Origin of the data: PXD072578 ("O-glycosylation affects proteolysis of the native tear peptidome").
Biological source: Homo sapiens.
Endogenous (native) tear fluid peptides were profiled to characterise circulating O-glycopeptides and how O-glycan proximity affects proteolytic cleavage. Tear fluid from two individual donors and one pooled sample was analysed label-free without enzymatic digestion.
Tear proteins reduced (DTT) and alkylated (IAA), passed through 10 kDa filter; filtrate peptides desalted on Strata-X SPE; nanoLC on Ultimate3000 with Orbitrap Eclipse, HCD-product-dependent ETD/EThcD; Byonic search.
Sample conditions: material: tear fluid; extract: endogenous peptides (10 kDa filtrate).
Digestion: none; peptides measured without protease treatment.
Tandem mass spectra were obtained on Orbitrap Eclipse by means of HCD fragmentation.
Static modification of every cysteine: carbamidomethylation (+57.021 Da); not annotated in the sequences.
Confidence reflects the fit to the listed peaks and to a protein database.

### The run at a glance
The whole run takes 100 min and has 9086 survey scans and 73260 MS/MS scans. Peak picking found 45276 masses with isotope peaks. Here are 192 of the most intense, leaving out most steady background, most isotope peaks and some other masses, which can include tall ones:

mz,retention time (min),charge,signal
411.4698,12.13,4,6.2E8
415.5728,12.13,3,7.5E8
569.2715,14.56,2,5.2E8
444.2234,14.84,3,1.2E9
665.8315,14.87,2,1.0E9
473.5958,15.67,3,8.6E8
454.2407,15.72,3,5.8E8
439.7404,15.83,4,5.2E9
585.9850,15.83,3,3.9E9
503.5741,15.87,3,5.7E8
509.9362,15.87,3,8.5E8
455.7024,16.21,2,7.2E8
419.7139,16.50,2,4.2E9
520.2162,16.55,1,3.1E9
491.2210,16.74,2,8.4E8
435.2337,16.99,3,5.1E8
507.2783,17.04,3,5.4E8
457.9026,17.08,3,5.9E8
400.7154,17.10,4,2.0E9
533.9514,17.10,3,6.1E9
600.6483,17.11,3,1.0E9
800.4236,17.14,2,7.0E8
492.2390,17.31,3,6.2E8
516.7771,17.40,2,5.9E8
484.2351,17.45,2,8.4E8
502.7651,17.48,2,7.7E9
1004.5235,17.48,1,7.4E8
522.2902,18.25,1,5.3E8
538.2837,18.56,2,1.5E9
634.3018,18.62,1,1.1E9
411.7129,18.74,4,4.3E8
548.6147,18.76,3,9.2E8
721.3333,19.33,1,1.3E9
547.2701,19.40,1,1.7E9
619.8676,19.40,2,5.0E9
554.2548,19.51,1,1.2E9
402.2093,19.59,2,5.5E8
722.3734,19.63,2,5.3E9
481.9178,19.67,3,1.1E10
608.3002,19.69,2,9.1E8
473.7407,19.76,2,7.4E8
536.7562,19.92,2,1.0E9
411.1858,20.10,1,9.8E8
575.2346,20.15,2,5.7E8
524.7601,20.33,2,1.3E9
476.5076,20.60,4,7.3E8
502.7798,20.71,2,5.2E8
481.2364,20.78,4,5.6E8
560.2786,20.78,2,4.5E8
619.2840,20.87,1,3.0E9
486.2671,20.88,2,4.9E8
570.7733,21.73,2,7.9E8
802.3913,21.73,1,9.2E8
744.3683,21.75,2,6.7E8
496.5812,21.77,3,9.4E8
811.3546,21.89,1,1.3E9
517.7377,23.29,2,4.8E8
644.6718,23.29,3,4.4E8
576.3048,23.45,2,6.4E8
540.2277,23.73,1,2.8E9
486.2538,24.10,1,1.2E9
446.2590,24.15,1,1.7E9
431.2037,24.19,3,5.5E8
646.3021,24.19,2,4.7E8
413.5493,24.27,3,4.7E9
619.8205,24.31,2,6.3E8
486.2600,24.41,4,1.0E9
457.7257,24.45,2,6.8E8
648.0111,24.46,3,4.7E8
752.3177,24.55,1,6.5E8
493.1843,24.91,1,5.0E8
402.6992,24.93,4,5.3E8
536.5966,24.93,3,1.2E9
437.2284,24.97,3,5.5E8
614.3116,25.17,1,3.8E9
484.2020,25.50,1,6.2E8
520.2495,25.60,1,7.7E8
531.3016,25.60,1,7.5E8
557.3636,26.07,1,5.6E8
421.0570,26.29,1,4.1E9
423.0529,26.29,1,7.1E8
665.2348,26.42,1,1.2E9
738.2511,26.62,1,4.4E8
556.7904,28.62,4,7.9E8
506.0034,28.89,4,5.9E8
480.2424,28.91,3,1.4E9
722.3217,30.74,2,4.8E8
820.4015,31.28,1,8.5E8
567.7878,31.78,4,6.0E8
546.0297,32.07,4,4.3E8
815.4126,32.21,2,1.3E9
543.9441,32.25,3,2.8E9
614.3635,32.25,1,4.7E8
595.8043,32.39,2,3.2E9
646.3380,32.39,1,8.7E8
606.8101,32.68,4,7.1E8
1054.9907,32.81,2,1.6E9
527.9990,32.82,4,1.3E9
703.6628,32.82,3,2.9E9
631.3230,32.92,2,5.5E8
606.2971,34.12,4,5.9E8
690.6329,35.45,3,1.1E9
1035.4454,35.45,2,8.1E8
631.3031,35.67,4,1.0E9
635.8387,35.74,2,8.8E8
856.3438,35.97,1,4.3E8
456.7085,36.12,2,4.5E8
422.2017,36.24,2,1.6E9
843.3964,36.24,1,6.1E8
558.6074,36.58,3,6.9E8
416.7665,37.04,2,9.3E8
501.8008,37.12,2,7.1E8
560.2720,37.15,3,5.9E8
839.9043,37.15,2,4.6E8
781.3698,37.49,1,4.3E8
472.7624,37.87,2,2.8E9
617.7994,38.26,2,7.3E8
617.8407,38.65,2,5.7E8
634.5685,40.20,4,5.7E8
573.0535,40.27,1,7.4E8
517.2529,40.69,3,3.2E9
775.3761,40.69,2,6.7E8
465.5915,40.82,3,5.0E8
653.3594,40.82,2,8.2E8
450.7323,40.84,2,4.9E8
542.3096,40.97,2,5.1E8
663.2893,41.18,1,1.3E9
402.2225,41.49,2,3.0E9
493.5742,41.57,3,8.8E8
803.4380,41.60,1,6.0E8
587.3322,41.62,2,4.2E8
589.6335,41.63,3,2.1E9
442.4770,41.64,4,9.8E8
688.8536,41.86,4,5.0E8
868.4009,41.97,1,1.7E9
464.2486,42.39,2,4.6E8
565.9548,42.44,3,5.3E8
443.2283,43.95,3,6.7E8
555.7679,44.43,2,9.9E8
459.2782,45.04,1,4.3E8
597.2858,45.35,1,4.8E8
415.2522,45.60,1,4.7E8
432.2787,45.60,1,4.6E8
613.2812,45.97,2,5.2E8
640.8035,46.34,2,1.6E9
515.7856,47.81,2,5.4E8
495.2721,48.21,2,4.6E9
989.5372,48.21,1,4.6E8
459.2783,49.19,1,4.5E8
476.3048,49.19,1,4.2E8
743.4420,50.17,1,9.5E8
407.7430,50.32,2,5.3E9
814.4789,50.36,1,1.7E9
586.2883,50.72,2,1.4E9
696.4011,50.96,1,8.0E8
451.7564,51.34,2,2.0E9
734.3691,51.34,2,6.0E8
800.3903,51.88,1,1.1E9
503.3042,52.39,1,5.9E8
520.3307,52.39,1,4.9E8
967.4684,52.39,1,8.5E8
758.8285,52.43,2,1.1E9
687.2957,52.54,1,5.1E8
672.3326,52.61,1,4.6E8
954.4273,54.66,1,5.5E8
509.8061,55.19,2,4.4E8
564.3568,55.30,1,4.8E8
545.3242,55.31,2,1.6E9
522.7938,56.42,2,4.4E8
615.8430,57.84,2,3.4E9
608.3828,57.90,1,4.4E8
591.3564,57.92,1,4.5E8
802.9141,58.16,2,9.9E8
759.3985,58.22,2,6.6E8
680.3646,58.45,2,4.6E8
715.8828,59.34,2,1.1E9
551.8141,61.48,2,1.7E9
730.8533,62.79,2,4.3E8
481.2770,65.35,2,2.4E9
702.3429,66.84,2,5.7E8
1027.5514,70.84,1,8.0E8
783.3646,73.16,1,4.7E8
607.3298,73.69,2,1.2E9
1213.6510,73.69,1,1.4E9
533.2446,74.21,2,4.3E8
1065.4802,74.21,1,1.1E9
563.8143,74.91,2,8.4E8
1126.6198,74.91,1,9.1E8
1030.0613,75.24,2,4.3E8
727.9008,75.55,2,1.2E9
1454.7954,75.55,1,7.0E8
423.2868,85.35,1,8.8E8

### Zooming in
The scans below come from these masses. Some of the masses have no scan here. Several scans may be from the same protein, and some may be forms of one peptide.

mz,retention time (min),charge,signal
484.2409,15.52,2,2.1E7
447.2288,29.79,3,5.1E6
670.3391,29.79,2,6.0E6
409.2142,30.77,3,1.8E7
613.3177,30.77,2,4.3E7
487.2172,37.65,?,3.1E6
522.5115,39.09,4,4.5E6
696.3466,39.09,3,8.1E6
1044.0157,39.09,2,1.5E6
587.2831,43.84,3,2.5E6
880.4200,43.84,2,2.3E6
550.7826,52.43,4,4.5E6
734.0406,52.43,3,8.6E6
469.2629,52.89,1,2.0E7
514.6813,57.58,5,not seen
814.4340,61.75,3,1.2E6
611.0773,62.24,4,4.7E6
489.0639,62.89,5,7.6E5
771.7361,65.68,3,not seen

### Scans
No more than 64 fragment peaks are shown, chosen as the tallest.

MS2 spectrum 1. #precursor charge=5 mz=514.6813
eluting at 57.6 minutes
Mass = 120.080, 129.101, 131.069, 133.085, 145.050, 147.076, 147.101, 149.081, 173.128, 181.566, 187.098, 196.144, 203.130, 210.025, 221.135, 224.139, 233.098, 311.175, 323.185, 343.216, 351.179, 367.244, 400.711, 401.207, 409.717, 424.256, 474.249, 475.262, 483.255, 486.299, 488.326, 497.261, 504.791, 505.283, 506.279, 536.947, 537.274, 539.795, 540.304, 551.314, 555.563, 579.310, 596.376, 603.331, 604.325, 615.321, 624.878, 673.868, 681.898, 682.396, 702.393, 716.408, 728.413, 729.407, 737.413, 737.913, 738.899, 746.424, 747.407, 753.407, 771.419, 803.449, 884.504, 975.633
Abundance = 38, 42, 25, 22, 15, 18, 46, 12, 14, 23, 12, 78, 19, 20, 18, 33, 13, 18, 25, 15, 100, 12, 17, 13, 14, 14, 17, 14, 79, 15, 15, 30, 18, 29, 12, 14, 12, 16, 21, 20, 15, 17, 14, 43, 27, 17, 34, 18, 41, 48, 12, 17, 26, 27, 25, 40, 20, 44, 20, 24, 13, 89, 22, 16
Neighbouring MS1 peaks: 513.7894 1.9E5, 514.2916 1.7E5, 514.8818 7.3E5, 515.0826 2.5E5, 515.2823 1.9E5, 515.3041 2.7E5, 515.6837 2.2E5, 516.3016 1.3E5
Peak assignments:
- 120.080: imm. F
- 311.175: internal GGVP
- 323.185: a4
- 351.179: b4
- 400.711: b9-H2O^2+
- 401.207: b9-NH3^2+
- 409.717: b9^2+
- 474.249: b10-H2O^2+
- 483.255: b10^2+
- 488.326: y8^2+
- 539.795: b11^2+
- 604.325: b12^2+
- 624.878: y11^2+
- 681.898: y12^2+
- 682.396: y12^2+ iso1
- 737.413: y13-H2O^2+
- 737.913: y13-NH3^2+
- 746.424: y13^2+
- 975.633: y8
Rank 1: HGGVPGGKQFIENGSEFAQKLLKK 90%
Protein: Extracellular glycoprotein lacritin (LACRT, Q9GZZ8)

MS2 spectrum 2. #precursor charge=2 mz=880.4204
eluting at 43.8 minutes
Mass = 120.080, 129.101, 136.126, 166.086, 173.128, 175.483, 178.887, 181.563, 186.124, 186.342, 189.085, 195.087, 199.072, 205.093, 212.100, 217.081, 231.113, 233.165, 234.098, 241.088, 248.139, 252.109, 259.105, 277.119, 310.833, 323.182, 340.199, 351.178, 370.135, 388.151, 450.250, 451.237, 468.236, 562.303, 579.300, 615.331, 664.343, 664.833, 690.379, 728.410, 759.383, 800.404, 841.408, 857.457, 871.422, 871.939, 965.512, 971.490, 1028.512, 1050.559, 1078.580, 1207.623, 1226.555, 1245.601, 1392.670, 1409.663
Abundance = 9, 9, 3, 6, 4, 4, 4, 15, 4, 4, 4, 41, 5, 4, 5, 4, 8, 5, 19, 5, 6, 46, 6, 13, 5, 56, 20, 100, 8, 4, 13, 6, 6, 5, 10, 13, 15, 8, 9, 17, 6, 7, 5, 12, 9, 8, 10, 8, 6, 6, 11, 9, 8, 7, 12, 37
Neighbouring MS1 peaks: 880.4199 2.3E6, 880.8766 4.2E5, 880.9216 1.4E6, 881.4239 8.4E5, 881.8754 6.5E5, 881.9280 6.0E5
Peak assignments:
- 120.080: imm. F
- 166.086: y1
- 186.124: internal GK
- 189.085: internal SE-CO
- 195.087: b2
- 199.072: internal SE-H2O
- 217.081: internal SE
- 234.098: b3-H2O
- 252.109: b3
- 259.105: internal NGS
- 277.119: y2-H2O
- 323.182: a4
- 340.199: internal PGGK
- 351.178: b4
- 871.422: prec-H2O^2+
- 1078.580: b11
- 1207.623: b12
- 1409.663: y13
Rank 1: HGGVPGGKQFIENGSEF 99%
Protein: Extracellular glycoprotein lacritin (LACRT, Q9GZZ8)

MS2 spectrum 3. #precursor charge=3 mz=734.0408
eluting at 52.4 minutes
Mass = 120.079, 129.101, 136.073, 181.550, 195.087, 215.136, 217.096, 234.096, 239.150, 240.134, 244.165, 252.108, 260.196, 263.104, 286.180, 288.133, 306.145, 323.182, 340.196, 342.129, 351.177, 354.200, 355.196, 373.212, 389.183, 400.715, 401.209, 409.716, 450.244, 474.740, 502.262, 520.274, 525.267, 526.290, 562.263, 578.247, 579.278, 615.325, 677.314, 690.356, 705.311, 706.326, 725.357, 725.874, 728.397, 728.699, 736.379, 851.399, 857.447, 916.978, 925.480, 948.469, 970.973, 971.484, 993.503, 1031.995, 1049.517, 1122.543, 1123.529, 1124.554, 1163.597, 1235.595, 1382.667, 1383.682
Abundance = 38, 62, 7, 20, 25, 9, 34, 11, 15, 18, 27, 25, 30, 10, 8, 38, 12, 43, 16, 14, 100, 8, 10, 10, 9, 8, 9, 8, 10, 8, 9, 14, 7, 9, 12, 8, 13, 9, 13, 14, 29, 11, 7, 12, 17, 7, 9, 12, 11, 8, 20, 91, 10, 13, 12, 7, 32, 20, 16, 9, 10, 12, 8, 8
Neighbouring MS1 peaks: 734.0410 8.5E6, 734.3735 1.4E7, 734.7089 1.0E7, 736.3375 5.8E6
Against scan 2, the neutral mass is about 440.27 Da heavier. The peaks in common include that scan's b2, b3 and b4.
Peak assignments:
- 120.079: imm. F
- 195.087: b2
- 234.096: b3-H2O
- 252.108: b3
- 260.196: y2
- 323.182: a4
- 340.196: internal PGGK
- 351.177: b4
- 400.715: b9-H2O^2+
- 401.209: b9-NH3^2+
- 409.716: b9^2+
- 474.740: b10-NH3^2+
- 562.263: b7
- 615.325: internal PGGKQF
- 690.356: b8
- 916.978: y17-NH3^2+
- 925.480: y17^2+
- 948.469: b10-NH3
- 970.973: b19^2+
- 993.503: y9
- 1122.543: y10
Rank 1: HGGVPGGKQFIENGSEFAQKL 90%
Protein: Extracellular glycoprotein lacritin (LACRT, Q9GZZ8)

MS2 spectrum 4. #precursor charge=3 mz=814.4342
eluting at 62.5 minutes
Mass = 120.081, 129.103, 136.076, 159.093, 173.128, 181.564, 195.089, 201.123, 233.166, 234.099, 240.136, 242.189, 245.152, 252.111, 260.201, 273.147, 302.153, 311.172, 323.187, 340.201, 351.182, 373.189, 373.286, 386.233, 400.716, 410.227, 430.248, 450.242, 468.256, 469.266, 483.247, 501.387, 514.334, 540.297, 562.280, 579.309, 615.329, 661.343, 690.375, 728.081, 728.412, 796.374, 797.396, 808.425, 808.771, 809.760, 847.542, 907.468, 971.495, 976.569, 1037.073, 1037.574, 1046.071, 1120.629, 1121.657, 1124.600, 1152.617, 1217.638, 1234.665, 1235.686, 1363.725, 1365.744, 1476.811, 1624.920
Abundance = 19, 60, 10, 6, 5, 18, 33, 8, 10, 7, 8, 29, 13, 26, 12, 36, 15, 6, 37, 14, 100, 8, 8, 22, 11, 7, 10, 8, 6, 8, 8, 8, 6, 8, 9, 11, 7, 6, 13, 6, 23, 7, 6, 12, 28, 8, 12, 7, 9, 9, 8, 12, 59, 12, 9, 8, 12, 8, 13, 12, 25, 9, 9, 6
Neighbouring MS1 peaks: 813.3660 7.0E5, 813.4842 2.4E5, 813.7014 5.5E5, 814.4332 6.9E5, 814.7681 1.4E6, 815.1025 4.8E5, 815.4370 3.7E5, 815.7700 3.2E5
Against scan 1, this peptide measures about 128.09 Da lighter. Shared peaks include that scan's b4 and b10^2+. Shifted by that mass: scan 1's y8 to 847.542 (y7 here).
Peak assignments:
- 120.081: imm. F
- 129.103: y1-H2O
- 195.089: b2
- 234.099: b3-H2O
- 242.189: y2-H2O
- 252.111: b3
- 260.201: y2
- 311.172: internal GGVP
- 323.187: a4
- 340.201: internal PGGK
- 351.182: b4
- 373.286: y3
- 400.716: b9-H2O^2+
- 468.256: internal PGGKQ
- 483.247: b10^2+
- 562.280: b7
- 615.329: internal PGGKQF
- 661.343: b13^2+
- 690.375: b8
- 808.425: prec-H2O^3+
- 808.771: prec-NH3^3+
- 847.542: y7
- 976.569: y8
- 1037.073: y19-H2O^2+
- 1037.574: y19-H2O^2+ iso1
- 1046.071: y19^2+
- 1120.629: y10
- 1152.617: y22^2+
- 1217.638: y11-NH3
- 1234.665: y11
- 1363.725: y12
- 1476.811: y13
Rank 1: HGGVPGGKQFIENGSEFAQKLLK 99%
Protein: Extracellular glycoprotein lacritin (LACRT, Q9GZZ8)

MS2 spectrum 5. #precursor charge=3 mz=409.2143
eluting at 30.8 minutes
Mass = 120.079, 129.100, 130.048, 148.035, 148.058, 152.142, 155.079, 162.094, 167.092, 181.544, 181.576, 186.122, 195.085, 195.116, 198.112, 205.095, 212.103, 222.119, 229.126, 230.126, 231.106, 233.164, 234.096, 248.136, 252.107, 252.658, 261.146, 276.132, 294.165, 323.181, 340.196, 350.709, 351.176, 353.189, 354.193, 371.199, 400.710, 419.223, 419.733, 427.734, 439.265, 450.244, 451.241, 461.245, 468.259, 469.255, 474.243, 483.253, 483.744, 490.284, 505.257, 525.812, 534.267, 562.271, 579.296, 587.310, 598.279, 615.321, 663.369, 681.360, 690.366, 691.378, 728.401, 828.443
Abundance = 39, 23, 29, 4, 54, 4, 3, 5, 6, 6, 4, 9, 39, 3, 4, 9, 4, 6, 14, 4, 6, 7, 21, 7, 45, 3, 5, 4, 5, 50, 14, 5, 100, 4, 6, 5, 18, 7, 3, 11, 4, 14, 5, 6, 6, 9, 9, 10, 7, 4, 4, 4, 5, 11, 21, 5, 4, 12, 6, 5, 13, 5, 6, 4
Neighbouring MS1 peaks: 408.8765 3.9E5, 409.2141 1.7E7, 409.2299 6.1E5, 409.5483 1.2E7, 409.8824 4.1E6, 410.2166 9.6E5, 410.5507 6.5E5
Relative to scan 2, this peptide measures about 534.21 Da lighter. Recurring here: that scan's b2, b3 and b4.
Peak assignments:
- 120.079: imm. F
- 130.048: y1-H2O
- 148.058: y1
- 155.079: internal PG
- 167.092: a2
- 186.122: internal GK
- 195.085: b2
- 212.103: internal PGG
- 234.096: b3-H2O
- 252.107: b3
- 261.146: y2
- 276.132: internal QF
- 323.181: a4
- 340.196: internal PGGK
- 351.176: b4
- 371.199: internal GGKQ
- 400.710: b9-H2O^2+
- 474.243: b10-H2O^2+
- 483.253: b10^2+
- 505.257: b6
- 562.271: b7
- 615.321: internal PGGKQF
- 690.366: b8
Rank 1: HGGVPGGKQFIE 99%
Protein: Extracellular glycoprotein lacritin (LACRT, Q9GZZ8)

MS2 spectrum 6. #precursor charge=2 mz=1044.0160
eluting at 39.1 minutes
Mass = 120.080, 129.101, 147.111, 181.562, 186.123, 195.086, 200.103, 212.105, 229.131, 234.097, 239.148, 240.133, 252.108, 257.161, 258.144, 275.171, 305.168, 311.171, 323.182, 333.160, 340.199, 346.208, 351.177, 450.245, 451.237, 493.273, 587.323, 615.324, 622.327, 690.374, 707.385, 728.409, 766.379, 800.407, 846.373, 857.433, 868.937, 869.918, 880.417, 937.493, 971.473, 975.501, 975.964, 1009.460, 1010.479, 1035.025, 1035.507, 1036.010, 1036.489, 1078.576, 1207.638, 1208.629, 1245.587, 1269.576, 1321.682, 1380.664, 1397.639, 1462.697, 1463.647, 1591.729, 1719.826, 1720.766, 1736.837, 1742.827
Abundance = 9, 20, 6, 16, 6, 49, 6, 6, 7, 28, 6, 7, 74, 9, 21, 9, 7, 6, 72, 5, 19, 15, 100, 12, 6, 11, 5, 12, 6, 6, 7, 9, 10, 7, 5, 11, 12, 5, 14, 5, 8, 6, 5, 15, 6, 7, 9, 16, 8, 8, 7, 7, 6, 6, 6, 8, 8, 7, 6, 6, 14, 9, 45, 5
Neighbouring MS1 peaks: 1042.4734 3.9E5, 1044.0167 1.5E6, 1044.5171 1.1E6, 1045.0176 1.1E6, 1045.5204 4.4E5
Relative to scan 3, the neutral mass is about 113.08 Da lighter. The peaks in common include that scan's b2, b3 and b4. Shifted by that mass, divided by the ion's charge: scan 3's y2 to 147.111 (y1 here), y9 to 880.417 (y8 here), y10 to 1009.460 (y9 here), y17^2+ to 868.937 (y16^2+ here).
Peak assignments:
- 120.080: imm. F
- 147.111: y1
- 186.123: internal GK
- 195.086: b2
- 200.103: internal AQ
- 212.105: internal PGG
- 234.097: b3-H2O
- 252.108: b3
- 257.161: y2-H2O
- 258.144: y2-NH3
- 275.171: y2
- 311.171: internal GGVP
- 323.182: a4
- 340.199: internal PGGK
- 346.208: y3
- 351.177: b4
- 493.273: y4
- 615.324: internal PGGKQF
- 622.327: y5
- 690.374: b8
- 766.379: y7
- 800.407: b9-H2O
- 868.937: y16^2+
- 880.417: y8
- 975.501: y19^2+
- 1009.460: y9
- 1035.025: prec-H2O^2+
- 1035.507: prec-NH3^2+
- 1036.010: prec-NH3^2+ iso1
- 1078.576: b11
- 1207.638: b12
- 1321.682: b13
- 1380.664: y12-NH3
- 1719.826: y16-NH3
- 1736.837: y16
Rank 1: HGGVPGGKQFIENGSEFAQK 99%
Protein: Extracellular glycoprotein lacritin (LACRT, Q9GZZ8)

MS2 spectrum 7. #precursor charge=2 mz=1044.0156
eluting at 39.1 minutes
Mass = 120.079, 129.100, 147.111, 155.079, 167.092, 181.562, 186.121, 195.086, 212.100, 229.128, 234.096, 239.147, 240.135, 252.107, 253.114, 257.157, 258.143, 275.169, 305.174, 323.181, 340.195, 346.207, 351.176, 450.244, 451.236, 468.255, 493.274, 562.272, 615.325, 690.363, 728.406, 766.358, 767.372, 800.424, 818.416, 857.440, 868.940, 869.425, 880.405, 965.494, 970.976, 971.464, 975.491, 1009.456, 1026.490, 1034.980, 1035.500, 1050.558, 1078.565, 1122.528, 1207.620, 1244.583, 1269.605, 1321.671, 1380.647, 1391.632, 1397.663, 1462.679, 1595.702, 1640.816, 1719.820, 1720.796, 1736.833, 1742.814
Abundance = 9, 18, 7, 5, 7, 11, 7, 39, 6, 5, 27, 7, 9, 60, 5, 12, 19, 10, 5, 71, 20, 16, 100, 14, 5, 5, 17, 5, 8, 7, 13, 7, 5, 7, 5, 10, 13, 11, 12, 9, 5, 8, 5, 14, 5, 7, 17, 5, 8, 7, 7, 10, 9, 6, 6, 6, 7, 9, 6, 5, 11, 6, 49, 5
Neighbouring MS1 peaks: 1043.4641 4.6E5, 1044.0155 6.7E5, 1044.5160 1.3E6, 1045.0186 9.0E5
Same precursor as scan 6 and at about the same time. Shared peaks include scan 6's y2, y3, y4, y8, y9, y16, y16^2+ and y19^2+.
Peak assignments:
- 120.079: imm. F
- 129.100: y1-H2O
- 147.111: y1
- 155.079: internal PG
- 167.092: a2
- 186.121: internal GK
- 195.086: b2
- 212.100: internal PGG
- 234.096: b3-H2O
- 252.107: b3
- 257.157: y2-H2O
- 258.143: y2-NH3
- 275.169: y2
- 323.181: a4
- 340.195: internal PGGK
- 346.207: y3
- 351.176: b4
- 468.255: internal PGGKQ
- 493.274: y4
- 562.272: b7
- 615.325: internal PGGKQF
- 690.363: b8
- 766.358: y7
- 800.424: b9-H2O
- 818.416: b9
- 868.940: y16^2+
- 880.405: y8
- 965.494: b10
- 970.976: b19^2+
- 975.491: y19^2+
- 1009.456: y9
- 1035.500: prec-NH3^2+
- 1078.565: b11
- 1122.528: y10
- 1207.620: b12
- 1269.605: y11
- 1321.671: b13
- 1380.647: y12-NH3
- 1397.663: y12
- 1719.820: y16-NH3
- 1736.833: y16
Rank 1: HGGVPGGKQFIENGSEFAQK 99%
Protein: Extracellular glycoprotein lacritin (LACRT, Q9GZZ8)

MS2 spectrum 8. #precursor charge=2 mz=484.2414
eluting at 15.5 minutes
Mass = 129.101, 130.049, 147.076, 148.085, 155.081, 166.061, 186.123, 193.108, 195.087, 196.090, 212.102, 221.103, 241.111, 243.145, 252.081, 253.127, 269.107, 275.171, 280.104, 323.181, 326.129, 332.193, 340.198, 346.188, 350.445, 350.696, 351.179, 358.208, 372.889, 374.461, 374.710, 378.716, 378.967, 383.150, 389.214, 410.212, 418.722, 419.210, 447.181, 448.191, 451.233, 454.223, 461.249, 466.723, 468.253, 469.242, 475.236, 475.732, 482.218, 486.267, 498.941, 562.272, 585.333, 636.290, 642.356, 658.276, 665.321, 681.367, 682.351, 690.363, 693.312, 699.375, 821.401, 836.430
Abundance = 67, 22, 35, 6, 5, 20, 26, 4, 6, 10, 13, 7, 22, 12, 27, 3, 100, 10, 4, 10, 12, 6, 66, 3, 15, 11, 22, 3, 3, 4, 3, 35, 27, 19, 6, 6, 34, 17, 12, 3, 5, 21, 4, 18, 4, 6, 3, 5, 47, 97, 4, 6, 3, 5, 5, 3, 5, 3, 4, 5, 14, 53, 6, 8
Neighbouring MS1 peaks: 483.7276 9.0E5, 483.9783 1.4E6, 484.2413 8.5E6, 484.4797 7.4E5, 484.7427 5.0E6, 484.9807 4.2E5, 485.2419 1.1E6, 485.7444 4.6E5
Peak assignments:
- 130.049: y1-NH3
- 147.076: y1
- 155.081: internal PG
- 186.123: internal GK
- 195.087: internal HG
- 212.102: internal PGG
- 241.111: a2
- 243.145: internal GGK
- 269.107: b2
- 275.171: y2
- 326.129: b3
- 332.193: y3
- 340.198: internal PGGK
- 351.179: internal HGGV
- 383.150: b4
- 389.214: y4
- 410.212: y9-NH3^2+
- 418.722: y9^2+
- 454.223: a5
- 469.242: y5-NH3
- 475.236: prec-H2O^2+
- 475.732: prec-NH3^2+
- 482.218: b5
- 486.267: y5
- 585.333: y6
- 636.290: b7
- 642.356: y7
- 665.321: a8
- 682.351: y8-NH3
- 693.312: b8
- 699.375: y8
- 821.401: b9
- 836.430: y9
Rank 1: MHGGVPGGKQ 99%
Protein: Extracellular glycoprotein lacritin (LACRT, Q9GZZ8)

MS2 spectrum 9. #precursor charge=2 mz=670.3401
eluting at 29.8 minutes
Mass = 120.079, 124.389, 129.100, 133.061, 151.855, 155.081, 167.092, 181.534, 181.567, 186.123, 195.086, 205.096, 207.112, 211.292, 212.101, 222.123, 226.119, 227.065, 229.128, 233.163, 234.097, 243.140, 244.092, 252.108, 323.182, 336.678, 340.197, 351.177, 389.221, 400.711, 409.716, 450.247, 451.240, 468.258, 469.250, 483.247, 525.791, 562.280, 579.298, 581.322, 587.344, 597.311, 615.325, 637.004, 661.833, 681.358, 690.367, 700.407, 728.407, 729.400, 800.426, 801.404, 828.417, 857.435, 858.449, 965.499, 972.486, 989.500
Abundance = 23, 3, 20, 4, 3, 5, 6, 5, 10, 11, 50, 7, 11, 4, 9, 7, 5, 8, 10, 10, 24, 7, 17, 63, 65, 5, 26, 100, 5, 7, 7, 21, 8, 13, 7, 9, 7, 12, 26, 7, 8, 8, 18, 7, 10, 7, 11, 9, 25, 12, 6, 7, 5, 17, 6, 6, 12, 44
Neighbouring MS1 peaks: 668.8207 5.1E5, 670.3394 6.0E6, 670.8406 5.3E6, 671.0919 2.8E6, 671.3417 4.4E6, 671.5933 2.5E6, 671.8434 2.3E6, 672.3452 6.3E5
Compared with scan 5, this peptide measures about 114.04 Da heavier. Shared peaks include scan 5's b2, b3, b4, b7, b8 and b10^2+.
Peak assignments:
- 120.079: imm. F
- 133.061: y1
- 155.081: internal PG
- 167.092: a2
- 186.123: internal GK
- 195.086: b2
- 212.101: internal PGG
- 234.097: b3-H2O
- 244.092: y2-H2O
- 252.108: b3
- 323.182: a4
- 336.678: b8-H2O^2+
- 340.197: internal PGGK
- 351.177: b4
- 400.711: b9-H2O^2+
- 409.716: b9^2+
- 468.258: internal PGGKQ
- 483.247: b10^2+
- 562.280: b7
- 615.325: internal PGGKQF
- 661.833: prec-NH3^2+
- 690.367: b8
- 800.426: b9-H2O
- 801.404: b9-NH3
- 965.499: b10
- 972.486: y9-NH3
- 989.500: y9
Rank 1: HGGVPGGKQFIEN 99%
Protein: Extracellular glycoprotein lacritin (LACRT, Q9GZZ8)

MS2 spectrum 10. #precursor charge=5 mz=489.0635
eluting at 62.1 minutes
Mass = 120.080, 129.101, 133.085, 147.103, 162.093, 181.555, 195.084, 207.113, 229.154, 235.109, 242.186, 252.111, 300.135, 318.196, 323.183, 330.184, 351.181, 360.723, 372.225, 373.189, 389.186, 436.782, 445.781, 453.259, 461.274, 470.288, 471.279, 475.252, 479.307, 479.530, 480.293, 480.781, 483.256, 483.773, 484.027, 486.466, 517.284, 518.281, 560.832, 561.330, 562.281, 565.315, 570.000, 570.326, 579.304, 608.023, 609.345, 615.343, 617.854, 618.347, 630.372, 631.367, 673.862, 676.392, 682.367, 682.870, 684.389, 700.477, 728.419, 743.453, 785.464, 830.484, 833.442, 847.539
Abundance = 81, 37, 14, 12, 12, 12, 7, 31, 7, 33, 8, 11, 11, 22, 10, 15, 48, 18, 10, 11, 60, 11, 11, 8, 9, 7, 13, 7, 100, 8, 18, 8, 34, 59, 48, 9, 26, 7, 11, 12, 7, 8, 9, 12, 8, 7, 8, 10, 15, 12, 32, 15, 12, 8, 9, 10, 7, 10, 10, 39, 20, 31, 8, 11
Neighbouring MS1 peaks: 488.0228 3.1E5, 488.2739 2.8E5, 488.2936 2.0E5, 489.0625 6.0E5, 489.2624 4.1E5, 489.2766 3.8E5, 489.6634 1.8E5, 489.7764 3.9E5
Same neutral mass as scan 4, at another charge and at about the same time. The peaks in common include that scan's b2, b3, b4, b7, b10^2+ and y7.
Peak assignments:
- 120.080: imm. F
- 195.084: b2
- 242.186: y2-H2O
- 252.111: b3
- 323.183: a4
- 351.181: b4
- 480.293: y8-NH3^2+
- 483.256: b10^2+
- 560.832: y10^2+
- 561.330: y10^2+ iso1
- 562.281: b7
- 609.345: y11-NH3^2+
- 617.854: y11^2+
- 673.862: y12-NH3^2+
- 682.367: y12^2+
- 682.870: y12^2+ iso1
- 700.477: y6
- 847.539: y7
Rank 1: HGGVPGGKQFIENGSEFAQKLLK 90%
Protein: Extracellular glycoprotein lacritin (LACRT, Q9GZZ8)

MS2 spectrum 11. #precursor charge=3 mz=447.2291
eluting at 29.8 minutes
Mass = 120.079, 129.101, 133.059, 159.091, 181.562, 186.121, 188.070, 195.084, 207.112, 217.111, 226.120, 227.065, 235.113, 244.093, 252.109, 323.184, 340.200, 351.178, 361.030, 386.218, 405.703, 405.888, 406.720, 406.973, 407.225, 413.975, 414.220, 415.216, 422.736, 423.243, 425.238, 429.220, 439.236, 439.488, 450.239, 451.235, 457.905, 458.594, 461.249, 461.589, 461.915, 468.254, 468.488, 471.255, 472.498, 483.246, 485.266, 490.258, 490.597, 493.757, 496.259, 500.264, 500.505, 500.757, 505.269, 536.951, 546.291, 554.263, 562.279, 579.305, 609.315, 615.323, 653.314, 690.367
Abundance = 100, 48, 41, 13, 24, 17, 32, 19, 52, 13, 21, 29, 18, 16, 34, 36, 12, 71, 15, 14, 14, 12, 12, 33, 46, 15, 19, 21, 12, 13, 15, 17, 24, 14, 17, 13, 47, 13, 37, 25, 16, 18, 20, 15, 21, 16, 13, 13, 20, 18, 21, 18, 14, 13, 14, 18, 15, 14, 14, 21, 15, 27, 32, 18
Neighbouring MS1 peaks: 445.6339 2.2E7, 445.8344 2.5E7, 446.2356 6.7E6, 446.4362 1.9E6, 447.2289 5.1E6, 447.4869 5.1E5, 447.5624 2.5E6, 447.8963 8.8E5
Same neutral mass as scan 9, at another charge and at about the same time. Shared peaks include scan 9's b2, b3, b4, b7, b8, b10^2+ and y1.
Peak assignments:
- 120.079: imm. F
- 133.059: y1
- 195.084: b2
- 244.093: y2-H2O
- 252.109: b3
- 323.184: a4
- 340.200: internal PGGK
- 351.178: b4
- 461.249: internal GKQF
- 468.254: internal PGGKQ
- 483.246: b10^2+
- 562.279: b7
- 615.323: internal PGGKQF
- 690.367: b8
Rank 1: HGGVPGGKQFIEN 99%
Protein: Extracellular glycoprotein lacritin (LACRT, Q9GZZ8)

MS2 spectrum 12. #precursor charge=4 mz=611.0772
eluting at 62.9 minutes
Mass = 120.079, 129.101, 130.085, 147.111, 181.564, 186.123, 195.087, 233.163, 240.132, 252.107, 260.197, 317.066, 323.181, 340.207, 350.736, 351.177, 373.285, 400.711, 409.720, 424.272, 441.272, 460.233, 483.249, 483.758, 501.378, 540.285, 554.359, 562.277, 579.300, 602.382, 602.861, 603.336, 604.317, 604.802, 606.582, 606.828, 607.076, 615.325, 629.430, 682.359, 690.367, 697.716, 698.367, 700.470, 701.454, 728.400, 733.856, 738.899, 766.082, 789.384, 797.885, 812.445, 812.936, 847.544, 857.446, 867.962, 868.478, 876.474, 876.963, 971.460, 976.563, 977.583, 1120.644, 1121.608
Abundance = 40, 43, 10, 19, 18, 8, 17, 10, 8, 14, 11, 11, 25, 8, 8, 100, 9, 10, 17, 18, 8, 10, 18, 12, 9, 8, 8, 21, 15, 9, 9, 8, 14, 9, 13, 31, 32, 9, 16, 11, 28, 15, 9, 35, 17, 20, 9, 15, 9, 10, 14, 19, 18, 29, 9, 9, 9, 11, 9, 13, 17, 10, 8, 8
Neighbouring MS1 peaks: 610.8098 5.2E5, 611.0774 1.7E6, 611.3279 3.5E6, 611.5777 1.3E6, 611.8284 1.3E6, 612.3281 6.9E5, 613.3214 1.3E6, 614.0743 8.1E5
Same neutral mass as scan 4, in a different charge state and at about the same time. Recurring here: that scan's b7, b8, b10^2+, y2, y3, y7, y8 and y10.
Peak assignments:
- 120.079: imm. F
- 129.101: y1-H2O
- 130.085: y1-NH3
- 147.111: y1
- 186.123: internal GK
- 195.087: b2
- 252.107: b3
- 260.197: y2
- 323.181: a4
- 350.736: y6^2+
- 351.177: b4
- 373.285: y3
- 400.711: b9-H2O^2+
- 409.720: b9^2+
- 424.272: y7^2+
- 460.233: b14^3+
- 483.249: b10^2+
- 501.378: y4
- 562.277: b7
- 604.317: b12^2+
- 606.582: prec-H2O^4+
- 606.828: prec-NH3^4+
- 607.076: prec-NH3^4+ iso1
- 615.325: internal PGGKQF
- 629.430: y5
- 682.359: y12^2+
- 690.367: b8
- 697.716: y19^3+
- 700.470: y6
- 738.899: y13^2+
- 789.384: b16-NH3^2+
- 797.885: b16^2+
- 812.445: y14^2+
- 847.544: y7
- 867.962: y15-NH3^2+
- 876.474: y15^2+
- 976.563: y8
- 1120.644: y10
Rank 1: HGGVPGGKQFIENGSEFAQKLLK 99%
Protein: Extracellular glycoprotein lacritin (LACRT, Q9GZZ8)

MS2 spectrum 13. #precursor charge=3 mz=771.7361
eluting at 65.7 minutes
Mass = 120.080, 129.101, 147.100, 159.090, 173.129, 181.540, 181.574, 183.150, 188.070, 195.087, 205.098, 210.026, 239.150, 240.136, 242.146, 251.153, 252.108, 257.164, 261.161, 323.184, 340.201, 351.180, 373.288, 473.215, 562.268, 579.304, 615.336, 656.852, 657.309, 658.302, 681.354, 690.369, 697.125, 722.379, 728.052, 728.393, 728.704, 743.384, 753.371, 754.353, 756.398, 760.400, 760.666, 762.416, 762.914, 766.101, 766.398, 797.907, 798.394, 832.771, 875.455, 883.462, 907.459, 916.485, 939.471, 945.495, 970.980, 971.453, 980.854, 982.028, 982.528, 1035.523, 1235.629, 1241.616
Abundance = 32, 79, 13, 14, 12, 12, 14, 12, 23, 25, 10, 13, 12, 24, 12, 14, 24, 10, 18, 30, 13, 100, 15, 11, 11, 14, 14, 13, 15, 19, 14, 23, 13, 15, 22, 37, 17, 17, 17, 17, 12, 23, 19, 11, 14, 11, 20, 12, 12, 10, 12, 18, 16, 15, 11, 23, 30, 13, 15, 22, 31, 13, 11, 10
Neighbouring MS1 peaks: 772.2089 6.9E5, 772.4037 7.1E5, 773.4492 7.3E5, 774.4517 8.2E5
Relative to scan 3, this peptide measures about 113.09 Da heavier. The peaks in common include scan 3's b2, b3, b4, b7, b8 and b19^2+. Shifted by that mass, divided by the ion's charge: that scan's y2 to 373.288 (y3 here), y10 to 1235.629 (y11 here), y17^2+ to 982.028 (y18^2+ here).
Peak assignments:
- 120.080: imm. F
- 195.087: b2
- 252.108: b3
- 323.184: a4
- 340.201: internal PGGK
- 351.180: b4
- 373.288: y3
- 562.268: b7
- 690.369: b8
- 970.980: b19^2+
- 982.028: y18^2+
- 982.528: y18^2+ iso1
- 1235.629: y11
Rank 1: HGGVPGGKQFIENGSEFAQKLL 90%
Protein: Extracellular glycoprotein lacritin (LACRT, Q9GZZ8)

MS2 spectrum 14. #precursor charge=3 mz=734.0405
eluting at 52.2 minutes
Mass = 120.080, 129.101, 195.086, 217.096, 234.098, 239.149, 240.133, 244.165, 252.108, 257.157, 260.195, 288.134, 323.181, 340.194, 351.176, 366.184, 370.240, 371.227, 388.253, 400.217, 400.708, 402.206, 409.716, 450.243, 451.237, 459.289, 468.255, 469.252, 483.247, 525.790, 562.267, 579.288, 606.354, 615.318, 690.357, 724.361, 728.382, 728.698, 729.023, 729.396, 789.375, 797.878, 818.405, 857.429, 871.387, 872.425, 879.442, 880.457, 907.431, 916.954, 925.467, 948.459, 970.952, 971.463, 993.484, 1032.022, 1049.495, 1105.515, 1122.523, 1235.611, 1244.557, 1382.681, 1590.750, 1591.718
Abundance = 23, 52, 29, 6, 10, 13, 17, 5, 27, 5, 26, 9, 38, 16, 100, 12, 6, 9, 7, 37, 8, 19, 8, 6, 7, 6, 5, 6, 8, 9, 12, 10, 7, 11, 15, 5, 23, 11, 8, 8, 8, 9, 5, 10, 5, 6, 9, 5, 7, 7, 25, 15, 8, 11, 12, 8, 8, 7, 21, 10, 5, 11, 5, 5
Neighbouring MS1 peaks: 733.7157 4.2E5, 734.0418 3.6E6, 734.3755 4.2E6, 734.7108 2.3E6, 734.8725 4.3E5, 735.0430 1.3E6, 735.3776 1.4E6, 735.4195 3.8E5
Same precursor as scan 3 and at about the same time. Shared peaks include scan 3's b7, b8, b9^2+, b19^2+, y2, y9, y10 and y17^2+.
Peak assignments:
- 120.080: imm. F
- 195.086: b2
- 234.098: b3-H2O
- 252.108: b3
- 257.157: internal KQ
- 260.195: y2
- 323.181: a4
- 340.194: internal PGGK
- 351.176: b4
- 370.240: y3-H2O
- 371.227: y3-NH3
- 388.253: y3
- 400.708: b9-H2O^2+
- 409.716: b9^2+
- 459.289: y4
- 468.255: internal PGGKQ
- 483.247: b10^2+
- 562.267: b7
- 606.354: y5
- 615.318: internal PGGKQF
- 690.357: b8
- 724.361: b15-H2O^2+
- 789.375: b16-NH3^2+
- 797.878: b16^2+
- 818.405: b9
- 879.442: y8
- 916.954: y17-NH3^2+
- 925.467: y17^2+
- 948.459: b10-NH3
- 970.952: b19^2+
- 993.484: y9
- 1032.022: y20^2+
- 1105.515: y10-NH3
- 1122.523: y10
- 1235.611: y11
- 1382.681: y12
Rank 1: HGGVPGGKQFIENGSEFAQKL 99%
Protein: Extracellular glycoprotein lacritin (LACRT, Q9GZZ8)

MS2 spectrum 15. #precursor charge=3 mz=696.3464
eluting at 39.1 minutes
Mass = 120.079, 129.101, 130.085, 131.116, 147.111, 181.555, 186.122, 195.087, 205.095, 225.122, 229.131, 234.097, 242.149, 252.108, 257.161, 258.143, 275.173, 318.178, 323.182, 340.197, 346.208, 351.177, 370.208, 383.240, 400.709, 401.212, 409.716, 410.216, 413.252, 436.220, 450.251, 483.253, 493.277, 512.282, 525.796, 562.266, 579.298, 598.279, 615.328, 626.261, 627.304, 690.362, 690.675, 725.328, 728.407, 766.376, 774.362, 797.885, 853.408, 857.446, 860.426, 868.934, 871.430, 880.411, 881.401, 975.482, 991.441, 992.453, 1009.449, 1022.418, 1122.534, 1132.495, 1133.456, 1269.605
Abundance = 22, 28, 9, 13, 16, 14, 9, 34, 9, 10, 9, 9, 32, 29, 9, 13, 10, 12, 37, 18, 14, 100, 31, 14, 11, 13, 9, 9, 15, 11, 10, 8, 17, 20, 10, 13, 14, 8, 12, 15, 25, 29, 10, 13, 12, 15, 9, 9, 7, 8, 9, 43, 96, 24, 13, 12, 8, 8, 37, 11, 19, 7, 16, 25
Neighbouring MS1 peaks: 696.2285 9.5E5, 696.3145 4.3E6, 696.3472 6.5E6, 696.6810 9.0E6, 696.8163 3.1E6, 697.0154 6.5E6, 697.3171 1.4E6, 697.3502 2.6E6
Same neutral mass as scan 6, at another charge and at about the same time. The peaks in common include scan 6's y2, y3, y4, y7, y8, y9, y16^2+ and y19^2+.
Peak assignments:
- 120.079: imm. F
- 129.101: y1-H2O
- 130.085: y1-NH3
- 147.111: y1
- 186.122: internal GK
- 195.087: b2
- 234.097: b3-H2O
- 252.108: b3
- 257.161: y2-H2O
- 258.143: y2-NH3
- 275.173: y2
- 323.182: a4
- 340.197: internal PGGK
- 346.208: y3
- 351.177: b4
- 400.709: b9-H2O^2+
- 409.716: b9^2+
- 483.253: b10^2+
- 493.277: y4
- 562.266: b7
- 690.362: b8
- 690.675: prec-NH3^3+
- 766.376: y7
- 797.885: b16^2+
- 860.426: y16-NH3^2+
- 868.934: y16^2+
- 871.430: b17^2+
- 880.411: y8
- 975.482: y19^2+
- 991.441: y9-H2O
- 992.453: y9-H2O iso1
- 1009.449: y9
- 1122.534: y10
- 1269.605: y11
Rank 1: HGGVPGGKQFIENGSEFAQK 99%
Protein: Extracellular glycoprotein lacritin (LACRT, Q9GZZ8)

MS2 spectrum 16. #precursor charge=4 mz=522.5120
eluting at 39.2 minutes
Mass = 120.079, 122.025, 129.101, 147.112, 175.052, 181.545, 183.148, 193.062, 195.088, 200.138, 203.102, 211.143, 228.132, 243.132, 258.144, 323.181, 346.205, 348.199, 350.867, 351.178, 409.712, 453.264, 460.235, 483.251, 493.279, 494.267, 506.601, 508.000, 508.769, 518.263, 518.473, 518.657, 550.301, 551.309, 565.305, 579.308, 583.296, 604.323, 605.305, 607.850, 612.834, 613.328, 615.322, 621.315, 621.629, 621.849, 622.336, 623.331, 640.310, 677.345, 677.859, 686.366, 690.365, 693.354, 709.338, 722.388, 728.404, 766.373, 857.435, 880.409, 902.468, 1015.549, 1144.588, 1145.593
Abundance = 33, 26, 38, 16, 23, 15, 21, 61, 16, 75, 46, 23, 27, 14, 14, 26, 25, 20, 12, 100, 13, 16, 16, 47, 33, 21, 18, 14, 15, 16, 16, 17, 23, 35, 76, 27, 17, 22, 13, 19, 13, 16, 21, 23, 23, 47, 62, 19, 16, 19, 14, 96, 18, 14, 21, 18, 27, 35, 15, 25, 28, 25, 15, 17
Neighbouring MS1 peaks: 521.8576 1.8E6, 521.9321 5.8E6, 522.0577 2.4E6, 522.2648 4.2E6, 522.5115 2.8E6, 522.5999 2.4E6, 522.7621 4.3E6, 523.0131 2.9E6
The same neutral mass as scan 6, at another charge and at about the same time. Recurring here: that scan's b2, b4, b8, y1, y3, y4, y7 and y8.
Peak assignments:
- 120.079: imm. F
- 129.101: y1-H2O
- 147.112: y1
- 195.088: b2
- 258.144: y2-NH3
- 323.181: a4
- 346.205: y3
- 351.178: b4
- 409.712: b9^2+
- 460.235: b14^3+
- 483.251: b10^2+
- 493.279: y4
- 518.263: prec-NH3^4+
- 604.323: b12^2+
- 605.305: y5-NH3
- 615.322: internal PGGKQF
- 690.365: b8
- 709.338: y6
- 766.373: y7
- 880.409: y8
Rank 1: HGGVPGGKQFIENGSEFAQK 99%
Protein: Extracellular glycoprotein lacritin (LACRT, Q9GZZ8)

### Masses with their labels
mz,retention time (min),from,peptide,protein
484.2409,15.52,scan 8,MHGGVPGGKQ,LACRT
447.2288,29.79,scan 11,HGGVPGGKQFIEN,LACRT
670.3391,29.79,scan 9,HGGVPGGKQFIEN,LACRT
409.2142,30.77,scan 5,HGGVPGGKQFIE,LACRT
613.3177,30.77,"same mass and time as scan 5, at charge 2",HGGVPGGKQFIE,LACRT
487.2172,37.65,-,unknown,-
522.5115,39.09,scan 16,HGGVPGGKQFIENGSEFAQK,LACRT
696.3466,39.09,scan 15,HGGVPGGKQFIENGSEFAQK,LACRT
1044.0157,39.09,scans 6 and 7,HGGVPGGKQFIENGSEFAQK,LACRT
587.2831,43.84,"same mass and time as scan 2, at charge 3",HGGVPGGKQFIENGSEF,LACRT
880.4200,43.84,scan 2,HGGVPGGKQFIENGSEF,LACRT
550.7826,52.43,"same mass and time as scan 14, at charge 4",HGGVPGGKQFIENGSEFAQKL,LACRT
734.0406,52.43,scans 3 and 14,HGGVPGGKQFIENGSEFAQKL,LACRT
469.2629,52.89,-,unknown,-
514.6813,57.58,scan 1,HGGVPGGKQFIENGSEFAQKLLKK,LACRT
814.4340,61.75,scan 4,HGGVPGGKQFIENGSEFAQKLLK,LACRT
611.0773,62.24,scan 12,HGGVPGGKQFIENGSEFAQKLLK,LACRT
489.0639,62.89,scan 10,HGGVPGGKQFIENGSEFAQKLLK,LACRT
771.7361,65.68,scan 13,HGGVPGGKQFIENGSEFAQKLL,LACRT

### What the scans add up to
- Scans 1, 2, 3, 4, 5, 6, 7, 8, 9, 10, 11, 12, 13, 14, 15 and 16: 9 peptides of Extracellular glycoprotein lacritin (LACRT, Q9GZZ8). These scans cover residues 106-130 of its 138 residues.